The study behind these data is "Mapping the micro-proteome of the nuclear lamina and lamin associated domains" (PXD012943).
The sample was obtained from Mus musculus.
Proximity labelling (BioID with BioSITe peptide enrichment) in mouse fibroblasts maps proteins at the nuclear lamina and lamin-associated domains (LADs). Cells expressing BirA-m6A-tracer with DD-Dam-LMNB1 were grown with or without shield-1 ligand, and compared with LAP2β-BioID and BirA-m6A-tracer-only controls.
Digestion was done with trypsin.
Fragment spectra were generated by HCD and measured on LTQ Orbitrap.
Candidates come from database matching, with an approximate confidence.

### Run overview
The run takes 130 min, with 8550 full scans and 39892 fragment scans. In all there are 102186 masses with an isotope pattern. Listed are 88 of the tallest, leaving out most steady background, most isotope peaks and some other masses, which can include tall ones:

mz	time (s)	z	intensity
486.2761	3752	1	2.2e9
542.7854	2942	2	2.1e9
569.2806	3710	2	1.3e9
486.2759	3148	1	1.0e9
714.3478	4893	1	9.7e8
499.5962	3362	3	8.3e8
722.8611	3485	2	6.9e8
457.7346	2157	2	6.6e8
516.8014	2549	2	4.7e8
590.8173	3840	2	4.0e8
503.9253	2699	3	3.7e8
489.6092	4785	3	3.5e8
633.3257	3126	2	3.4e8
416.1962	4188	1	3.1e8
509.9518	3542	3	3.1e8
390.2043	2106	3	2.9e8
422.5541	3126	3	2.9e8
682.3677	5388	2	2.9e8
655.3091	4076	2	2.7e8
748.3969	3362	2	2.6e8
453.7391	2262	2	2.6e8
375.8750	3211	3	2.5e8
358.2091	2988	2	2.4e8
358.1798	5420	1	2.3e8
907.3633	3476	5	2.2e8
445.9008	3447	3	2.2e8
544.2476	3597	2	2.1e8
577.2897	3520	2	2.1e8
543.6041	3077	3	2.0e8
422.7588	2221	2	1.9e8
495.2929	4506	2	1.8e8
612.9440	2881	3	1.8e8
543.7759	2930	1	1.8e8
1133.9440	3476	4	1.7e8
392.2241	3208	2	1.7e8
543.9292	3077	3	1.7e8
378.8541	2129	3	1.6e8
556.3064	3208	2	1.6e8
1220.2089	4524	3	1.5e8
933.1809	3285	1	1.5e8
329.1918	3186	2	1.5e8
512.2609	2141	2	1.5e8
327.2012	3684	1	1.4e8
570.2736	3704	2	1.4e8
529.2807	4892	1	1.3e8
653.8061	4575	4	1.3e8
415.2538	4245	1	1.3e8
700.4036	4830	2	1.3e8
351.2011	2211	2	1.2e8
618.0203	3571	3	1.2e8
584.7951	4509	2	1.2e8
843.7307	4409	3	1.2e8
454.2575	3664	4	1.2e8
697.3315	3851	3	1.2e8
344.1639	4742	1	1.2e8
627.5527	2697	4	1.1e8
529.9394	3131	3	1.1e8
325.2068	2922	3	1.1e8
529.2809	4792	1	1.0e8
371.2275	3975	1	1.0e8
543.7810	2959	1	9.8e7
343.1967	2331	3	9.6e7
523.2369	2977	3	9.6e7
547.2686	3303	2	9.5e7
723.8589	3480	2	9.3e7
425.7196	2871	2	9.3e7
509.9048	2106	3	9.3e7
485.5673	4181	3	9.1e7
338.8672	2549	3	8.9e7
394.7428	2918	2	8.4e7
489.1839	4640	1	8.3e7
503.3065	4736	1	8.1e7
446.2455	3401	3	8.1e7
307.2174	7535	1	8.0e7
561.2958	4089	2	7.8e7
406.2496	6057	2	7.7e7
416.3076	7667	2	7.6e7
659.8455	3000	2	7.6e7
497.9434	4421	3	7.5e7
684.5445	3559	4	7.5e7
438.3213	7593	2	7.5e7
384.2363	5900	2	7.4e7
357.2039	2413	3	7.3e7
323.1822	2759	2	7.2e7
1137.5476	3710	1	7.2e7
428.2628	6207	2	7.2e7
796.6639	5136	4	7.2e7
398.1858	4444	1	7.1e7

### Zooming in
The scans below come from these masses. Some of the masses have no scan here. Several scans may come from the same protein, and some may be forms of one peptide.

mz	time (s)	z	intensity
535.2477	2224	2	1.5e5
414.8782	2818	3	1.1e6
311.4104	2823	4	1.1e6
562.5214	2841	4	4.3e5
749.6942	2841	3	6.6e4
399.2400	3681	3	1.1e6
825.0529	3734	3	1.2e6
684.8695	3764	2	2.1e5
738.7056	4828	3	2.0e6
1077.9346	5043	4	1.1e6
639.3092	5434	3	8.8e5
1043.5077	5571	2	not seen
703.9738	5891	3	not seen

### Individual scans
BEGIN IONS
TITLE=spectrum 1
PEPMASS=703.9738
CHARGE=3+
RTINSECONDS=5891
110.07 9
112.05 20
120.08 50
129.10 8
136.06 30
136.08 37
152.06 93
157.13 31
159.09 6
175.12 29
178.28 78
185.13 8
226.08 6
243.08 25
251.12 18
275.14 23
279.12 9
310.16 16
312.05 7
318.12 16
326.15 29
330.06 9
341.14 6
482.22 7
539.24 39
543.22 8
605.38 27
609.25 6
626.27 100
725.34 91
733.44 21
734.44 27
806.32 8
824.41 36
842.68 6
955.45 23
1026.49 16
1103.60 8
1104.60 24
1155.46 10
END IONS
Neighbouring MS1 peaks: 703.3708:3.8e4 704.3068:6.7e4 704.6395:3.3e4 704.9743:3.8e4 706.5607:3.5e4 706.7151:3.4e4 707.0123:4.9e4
Candidate peptides: {"MFFTC[Carbamidomethyl]GPNEAMVVSGFC[Carbamidomethyl]R": "99%"}
Annotation: y5 at 626.27, y6 at 725.34, imm(F) at 120.08, y4 at 539.24, y7 at 824.41, y1 at 175.12, y8 at 955.45, a2 at 251.12, y2-NH3 at 318.12, y9 at 1026.49, b10 at 1155.46, b2 at 279.12, y3 at 482.22, y5-NH3 at 609.25, int. PNE at 341.14

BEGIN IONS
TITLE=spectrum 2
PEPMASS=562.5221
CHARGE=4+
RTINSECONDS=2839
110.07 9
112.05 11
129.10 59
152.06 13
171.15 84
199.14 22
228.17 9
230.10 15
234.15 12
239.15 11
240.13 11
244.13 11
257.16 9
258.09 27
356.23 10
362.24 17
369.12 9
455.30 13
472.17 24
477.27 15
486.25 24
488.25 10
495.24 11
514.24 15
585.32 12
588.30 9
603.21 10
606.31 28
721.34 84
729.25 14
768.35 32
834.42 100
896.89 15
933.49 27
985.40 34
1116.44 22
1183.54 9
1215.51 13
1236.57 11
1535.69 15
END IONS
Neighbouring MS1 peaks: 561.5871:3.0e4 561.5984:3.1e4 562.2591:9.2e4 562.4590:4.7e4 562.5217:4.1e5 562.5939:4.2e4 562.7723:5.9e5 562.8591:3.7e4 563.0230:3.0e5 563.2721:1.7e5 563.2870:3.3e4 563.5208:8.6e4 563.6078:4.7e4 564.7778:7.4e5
Candidate peptides: {"VVKQPC[Carbamidomethyl]PSDGDMVIDEDKSK": "99%"}
Annotation: y7 at 834.42, a2 at 171.15, y6 at 721.34, y1-H2O at 129.10, y14 2+ at 768.35, y5 at 606.31, int. PC[Carbamidomethyl] at 258.09, y8 at 933.49, int. PSDGD at 472.17, b2 at 199.14, y3 at 362.24, int. KQPC[Carbamidomethyl] at 514.24, y4 at 477.27, y14 at 1535.69, int. PC[Carbamidomethyl]-CO at 230.10, y16 2+ at 896.89, b4 at 455.30, y2 at 234.15, int. DK at 244.13, y11 at 1236.57, int. VKQ at 356.23, int. PSDGDM at 603.21, int. KQ at 257.16, b11 at 1183.54, int. VK at 228.17, y5-H2O at 588.30

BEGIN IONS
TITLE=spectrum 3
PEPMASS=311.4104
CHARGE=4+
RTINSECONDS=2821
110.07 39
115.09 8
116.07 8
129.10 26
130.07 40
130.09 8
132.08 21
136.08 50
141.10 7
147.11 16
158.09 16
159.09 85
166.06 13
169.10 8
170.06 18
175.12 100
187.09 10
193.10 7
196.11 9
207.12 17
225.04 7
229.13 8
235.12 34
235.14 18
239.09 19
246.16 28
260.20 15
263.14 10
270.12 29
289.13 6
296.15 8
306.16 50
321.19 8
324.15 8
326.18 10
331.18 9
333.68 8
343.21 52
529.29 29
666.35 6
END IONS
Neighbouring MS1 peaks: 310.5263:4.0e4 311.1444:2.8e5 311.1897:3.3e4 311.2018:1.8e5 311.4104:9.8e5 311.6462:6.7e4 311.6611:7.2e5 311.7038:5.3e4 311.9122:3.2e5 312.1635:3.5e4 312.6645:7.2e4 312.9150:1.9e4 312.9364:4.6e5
Candidate peptides: {"MKGYPHWPAR": "99%"}
Annotation: y1 at 175.12, imm(W) at 159.09, y3 at 343.21, imm(Y) at 136.08, imm(H) at 110.07, int. PH at 235.12, y4 at 529.29, y2 at 246.16, int. PH-CO at 207.12, y1-NH3 at 158.09, y3-NH3 at 326.18, y5 2+ at 333.68, int. PA at 169.10, int. HW at 324.15, y2-NH3 at 229.13, int. HW-CO at 296.15, int. PA-CO at 141.10, y5 at 666.35

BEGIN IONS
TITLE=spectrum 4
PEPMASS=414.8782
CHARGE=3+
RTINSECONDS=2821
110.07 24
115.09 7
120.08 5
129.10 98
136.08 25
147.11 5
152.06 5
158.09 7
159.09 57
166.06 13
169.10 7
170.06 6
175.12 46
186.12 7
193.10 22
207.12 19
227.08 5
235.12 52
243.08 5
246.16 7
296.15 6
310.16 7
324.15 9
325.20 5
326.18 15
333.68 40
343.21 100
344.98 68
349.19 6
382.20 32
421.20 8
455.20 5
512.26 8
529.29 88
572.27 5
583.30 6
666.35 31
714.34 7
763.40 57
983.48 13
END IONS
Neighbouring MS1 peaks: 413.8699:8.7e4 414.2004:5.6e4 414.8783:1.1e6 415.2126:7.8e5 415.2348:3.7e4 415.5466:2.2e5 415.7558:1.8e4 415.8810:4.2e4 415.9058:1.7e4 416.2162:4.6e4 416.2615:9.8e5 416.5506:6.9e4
Same neutral mass as scan 3, at another charge and at about the same time. Shared peaks include scan 3's y1, y2, y3, y4, y5 and y5 2+.
Candidate peptides: {"MKGYPHWPAR": "98%"}
Annotation: y3 at 343.21, y4 at 529.29, imm(W) at 159.09, y6 at 763.40, int. PH at 235.12, y1 at 175.12, y5 2+ at 333.68, y6 2+ at 382.20, y5 at 666.35, imm(Y) at 136.08, imm(H) at 110.07, int. PH-CO at 207.12, y3-NH3 at 326.18, y8 at 983.48, int. HW at 324.15, int. PHW at 421.20, y4-NH3 at 512.26, b6 at 714.34, int. PA at 169.10, int. KG at 186.12, y1-NH3 at 158.09, y2 at 246.16, int. HW-CO at 296.15, int. KGY at 349.19, y3-H2O at 325.20, int. GYPH at 455.20

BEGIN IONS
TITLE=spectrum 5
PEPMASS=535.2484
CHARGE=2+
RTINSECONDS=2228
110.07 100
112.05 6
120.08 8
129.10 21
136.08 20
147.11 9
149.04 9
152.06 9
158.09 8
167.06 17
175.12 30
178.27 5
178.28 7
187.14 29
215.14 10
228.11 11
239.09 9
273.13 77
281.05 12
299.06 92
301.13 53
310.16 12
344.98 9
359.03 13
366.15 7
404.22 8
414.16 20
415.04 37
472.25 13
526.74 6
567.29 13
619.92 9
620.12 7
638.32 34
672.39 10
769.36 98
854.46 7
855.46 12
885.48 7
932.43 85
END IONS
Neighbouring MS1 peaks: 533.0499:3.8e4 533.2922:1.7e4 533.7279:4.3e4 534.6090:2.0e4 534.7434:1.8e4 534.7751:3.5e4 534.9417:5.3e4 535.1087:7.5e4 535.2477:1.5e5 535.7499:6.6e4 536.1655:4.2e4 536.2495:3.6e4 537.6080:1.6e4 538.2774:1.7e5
Candidate peptides: {"HYMAYAASR": "99%"}
Annotation: imm(H) at 110.07, y7 at 769.36, y8 at 932.43, a2 at 273.13, b2 at 301.13, y6 at 638.32, y1 at 175.12, b3-H2O at 414.16, imm(Y) at 136.08, y5 at 567.29, y4 at 404.22, y1-NH3 at 158.09, int. YMA at 366.15

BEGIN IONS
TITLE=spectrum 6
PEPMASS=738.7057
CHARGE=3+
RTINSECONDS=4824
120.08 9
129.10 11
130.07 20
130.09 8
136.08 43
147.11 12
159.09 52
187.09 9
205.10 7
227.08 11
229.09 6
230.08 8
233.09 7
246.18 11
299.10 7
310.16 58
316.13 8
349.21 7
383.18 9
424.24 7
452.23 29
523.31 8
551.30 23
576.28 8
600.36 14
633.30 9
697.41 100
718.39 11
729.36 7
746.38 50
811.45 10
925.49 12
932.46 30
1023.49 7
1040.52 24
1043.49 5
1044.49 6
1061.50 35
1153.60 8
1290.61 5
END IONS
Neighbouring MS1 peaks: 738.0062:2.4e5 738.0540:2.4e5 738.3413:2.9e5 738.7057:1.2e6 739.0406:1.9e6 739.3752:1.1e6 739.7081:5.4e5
Candidate peptides: {"KGFNEGLWEIDNNPK[Biotin]VK": "90%"}
Annotation: y4 at 697.41, imm(W) at 159.09, b7 at 746.38, b9 at 1061.50, b8 at 932.46, int. PK[Biotin] at 452.23, y7 at 1040.52, int. PK[Biotin]V at 551.30, y3 at 600.36, y6 at 925.49, y1 at 147.11, y1-H2O at 129.10, y2 at 246.18, a7 at 718.39, y5 at 811.45, b6 at 633.30, imm(F) at 120.08, y1-NH3 at 130.09, int. WE at 316.13, b5 at 576.28, int. DN at 230.08, y8 at 1153.60, int. PK[Biotin]-CO at 424.24, y7-NH3 at 1023.49, b7-NH3 at 729.36, int. GF at 205.10, y4 2+ at 349.21, int. NN at 229.09

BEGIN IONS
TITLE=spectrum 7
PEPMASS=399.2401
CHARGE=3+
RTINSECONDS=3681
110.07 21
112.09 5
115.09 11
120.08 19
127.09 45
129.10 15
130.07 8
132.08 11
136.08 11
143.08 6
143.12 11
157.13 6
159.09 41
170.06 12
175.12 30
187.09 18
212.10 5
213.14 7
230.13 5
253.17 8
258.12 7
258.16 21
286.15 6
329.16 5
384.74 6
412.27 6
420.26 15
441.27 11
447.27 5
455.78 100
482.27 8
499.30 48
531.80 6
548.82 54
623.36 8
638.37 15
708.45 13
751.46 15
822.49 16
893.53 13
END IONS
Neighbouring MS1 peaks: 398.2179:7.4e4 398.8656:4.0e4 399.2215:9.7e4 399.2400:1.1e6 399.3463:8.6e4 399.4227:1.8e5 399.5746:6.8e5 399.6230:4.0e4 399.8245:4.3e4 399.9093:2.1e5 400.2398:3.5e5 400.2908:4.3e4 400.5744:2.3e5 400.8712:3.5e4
Candidate peptides: {"VWAALRPNLR": "99%"}
Annotation: y8 2+ at 455.78, y9 2+ at 548.82, y4 at 499.30, imm(W) at 159.09, y1 at 175.12, a2 at 258.16, y7-NH3 at 822.49, y5-NH3 at 638.37, y6-NH3 at 751.46, y7 2+ at 420.26, y8-NH3 at 893.53, int. AA-CO at 115.09, y4-NH3 at 482.27, int. WA at 258.12, int. AA at 143.08, b2 at 286.15, int. AALR at 412.27, y6 2+ at 384.74, int. WA-CO at 230.13, imm(R-NH3) at 112.09, int. PN at 212.10, int. WAA at 329.16, y8-NH3 2+ at 447.27

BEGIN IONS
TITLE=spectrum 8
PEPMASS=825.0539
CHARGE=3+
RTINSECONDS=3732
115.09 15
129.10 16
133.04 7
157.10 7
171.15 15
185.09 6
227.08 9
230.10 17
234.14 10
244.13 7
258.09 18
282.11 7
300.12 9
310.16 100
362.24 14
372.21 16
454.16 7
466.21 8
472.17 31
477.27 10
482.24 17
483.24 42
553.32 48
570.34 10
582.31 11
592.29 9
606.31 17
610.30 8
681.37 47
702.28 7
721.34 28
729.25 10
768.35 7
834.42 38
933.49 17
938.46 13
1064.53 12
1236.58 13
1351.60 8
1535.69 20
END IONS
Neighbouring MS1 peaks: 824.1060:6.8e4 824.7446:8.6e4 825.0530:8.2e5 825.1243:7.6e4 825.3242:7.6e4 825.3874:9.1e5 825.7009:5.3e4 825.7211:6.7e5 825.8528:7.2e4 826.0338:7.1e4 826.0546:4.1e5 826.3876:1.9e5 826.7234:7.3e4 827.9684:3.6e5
Relative to scan 2, this peptide measures about 226.08 Da heavier. The peaks in common include that scan's y4, y5, y6, y7, y8, y11, y14 and y14 2+. Moved by the same mass: scan 2's b4 to 681.37.
Candidate peptides: {"VVK[Biotin]QPC[Carbamidomethyl]PSDGDMVIDEDKSK": "85%"}
Annotation: b3 at 553.32, b4 at 681.37, int. K[Biotin]Q at 483.24, y7 at 834.42, int. PSDGD at 472.17, y6 at 721.34, y14 at 1535.69, int. PC[Carbamidomethyl] at 258.09, y5 at 606.31, int. PC[Carbamidomethyl]-CO at 230.10, y8 at 933.49, y1-H2O at 129.10, a2 at 171.15, y3 at 362.24, y11 at 1236.58, b6 at 938.46, y9 at 1064.53, int. VK[Biotin]Q at 582.31, y4 at 477.27, y2 at 234.14, int. PSD at 300.12, y12 at 1351.60, int. DK at 244.13, int. PS-CO at 157.10, imm(C(cam)) at 133.04, int. PSD-H2O at 282.11, y14 2+ at 768.35, int. PS at 185.09

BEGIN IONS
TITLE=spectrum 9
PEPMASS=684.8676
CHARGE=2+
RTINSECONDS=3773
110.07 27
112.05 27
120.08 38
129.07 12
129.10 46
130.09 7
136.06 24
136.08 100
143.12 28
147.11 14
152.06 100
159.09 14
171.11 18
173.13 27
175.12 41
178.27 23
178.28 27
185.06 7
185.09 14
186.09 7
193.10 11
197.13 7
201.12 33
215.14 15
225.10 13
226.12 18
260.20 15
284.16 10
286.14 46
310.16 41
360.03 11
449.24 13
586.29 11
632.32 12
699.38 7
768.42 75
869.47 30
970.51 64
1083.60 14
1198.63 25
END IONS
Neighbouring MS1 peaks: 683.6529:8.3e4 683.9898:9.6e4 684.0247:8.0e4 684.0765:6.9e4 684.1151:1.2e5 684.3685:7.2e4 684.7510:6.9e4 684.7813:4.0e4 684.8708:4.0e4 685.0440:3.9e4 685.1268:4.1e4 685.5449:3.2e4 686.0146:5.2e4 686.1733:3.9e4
Candidate peptides: {"AVDITTPK[Biotin]AAR": "90%"}
Annotation: y5 at 768.42, y7 at 970.51, b3 at 286.14, y1 at 175.12, y6 at 869.47, a2 at 143.12, y9 at 1198.63, b2 at 171.11, y8 at 1083.60

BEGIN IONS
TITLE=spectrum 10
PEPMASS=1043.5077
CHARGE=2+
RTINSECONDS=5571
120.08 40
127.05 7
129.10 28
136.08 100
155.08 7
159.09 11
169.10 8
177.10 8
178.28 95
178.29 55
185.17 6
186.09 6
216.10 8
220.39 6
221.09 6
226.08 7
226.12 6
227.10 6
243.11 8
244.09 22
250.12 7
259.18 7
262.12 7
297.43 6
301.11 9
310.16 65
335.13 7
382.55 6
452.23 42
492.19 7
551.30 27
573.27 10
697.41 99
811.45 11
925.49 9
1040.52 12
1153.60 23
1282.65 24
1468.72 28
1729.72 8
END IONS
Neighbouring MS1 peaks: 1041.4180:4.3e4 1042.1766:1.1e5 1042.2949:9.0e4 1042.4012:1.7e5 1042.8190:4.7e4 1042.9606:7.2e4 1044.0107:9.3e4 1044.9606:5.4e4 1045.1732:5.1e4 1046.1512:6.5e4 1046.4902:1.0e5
Candidate peptides: {"GFNEGLWEIDNNPK[Biotin]VK": "35%"}
Annotation: y4 at 697.41, imm(F) at 120.08, y10 at 1468.72, y1-H2O at 129.10, int. PK[Biotin]V at 551.30, y9 at 1282.65, y8 at 1153.60, y7 at 1040.52, imm(W) at 159.09, y5 at 811.45, y6 at 925.49, int. NEG at 301.11, a2 at 177.10

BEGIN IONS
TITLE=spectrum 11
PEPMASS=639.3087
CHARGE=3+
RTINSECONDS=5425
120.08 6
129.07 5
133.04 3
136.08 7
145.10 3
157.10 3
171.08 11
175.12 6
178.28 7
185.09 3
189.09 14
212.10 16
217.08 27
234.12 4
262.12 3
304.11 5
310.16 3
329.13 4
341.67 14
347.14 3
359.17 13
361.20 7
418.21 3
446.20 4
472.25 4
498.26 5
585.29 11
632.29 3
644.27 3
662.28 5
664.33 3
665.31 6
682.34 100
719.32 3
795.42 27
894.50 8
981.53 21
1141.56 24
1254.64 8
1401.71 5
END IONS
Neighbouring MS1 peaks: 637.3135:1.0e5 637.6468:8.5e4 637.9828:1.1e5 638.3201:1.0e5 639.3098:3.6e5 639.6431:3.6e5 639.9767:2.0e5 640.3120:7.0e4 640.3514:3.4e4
Candidate peptides: {"TDSPNFLC[Carbamidomethyl]SVLPSHWR": "99%"}
Annotation: y5 at 682.34, b2 at 217.08, y6 at 795.42, y9 at 1141.56, y8 at 981.53, int. PN at 212.10, y5 2+ at 341.67, a2 at 189.09, int. PNF at 359.17, y4 at 585.29, y7 at 894.50, y10 at 1254.64, y2 at 361.20, imm(F) at 120.08, y1 at 175.12, y5-NH3 at 665.31, b3 at 304.11, y11 at 1401.71, y3 at 498.26, b6 at 662.28, int. PNFL at 472.25, int. NF-CO at 234.12, int. SPNF at 446.20, int. C[Carbamidomethyl]SV-H2O at 329.13, int. SP at 185.09, b6-H2O at 644.27, y5-H2O at 664.33, int. PNFLC[Carbamidomethyl]S at 719.32, int. C[Carbamidomethyl]SV at 347.14, int. NF at 262.12, imm(C(cam)) at 133.04, int. SP-CO at 157.10, int. PNFLC[Carbamidomethyl] at 632.29

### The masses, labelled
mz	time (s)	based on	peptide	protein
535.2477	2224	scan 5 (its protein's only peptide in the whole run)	HYMAYAASR	Znf318 (rests on one peptide)
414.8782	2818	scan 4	MKGYPHWPAR	Psip1 (or a close relative)
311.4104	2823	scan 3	MKGYPHWPAR	Psip1 (or a close relative)
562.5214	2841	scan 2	VVKQPC[Carbamidomethyl]PSDGDMVIDEDKSK	Psip1
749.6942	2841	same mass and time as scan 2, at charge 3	VVKQPC[Carbamidomethyl]PSDGDMVIDEDKSK	Psip1
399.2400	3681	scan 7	VWAALRPNLR	Nop9
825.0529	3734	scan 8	VVK[Biotin]QPC[Carbamidomethyl]PSDGDMVIDEDKSK	Psip1
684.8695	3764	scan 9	AVDITTPK[Biotin]AAR	Psip1
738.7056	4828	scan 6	KGFNEGLWEIDNNPK[Biotin]VK	Psip1
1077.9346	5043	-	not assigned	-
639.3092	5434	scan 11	TDSPNFLC[Carbamidomethyl]SVLPSHWR	Runx2 (or a close relative)
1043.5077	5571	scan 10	GFNEGLWEIDNNPK[Biotin]VK (only a guess)	Psip1, if the peptide is right
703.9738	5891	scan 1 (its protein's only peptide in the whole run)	MFFTC[Carbamidomethyl]GPNEAMVVSGFC[Carbamidomethyl]R	Flot1 (rests on one peptide)

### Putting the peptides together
- Scans 2, 3, 4, 6, 8 and 9: 4 peptides of PC4 and SFRS1-interacting protein (Psip1, Q99JF8). These scans cover residues 15-24, 75-91, 136-146 and 198-217 of its 528 residues. 1 of the peptides could also come from a close relative. Scan 10 may belong here too.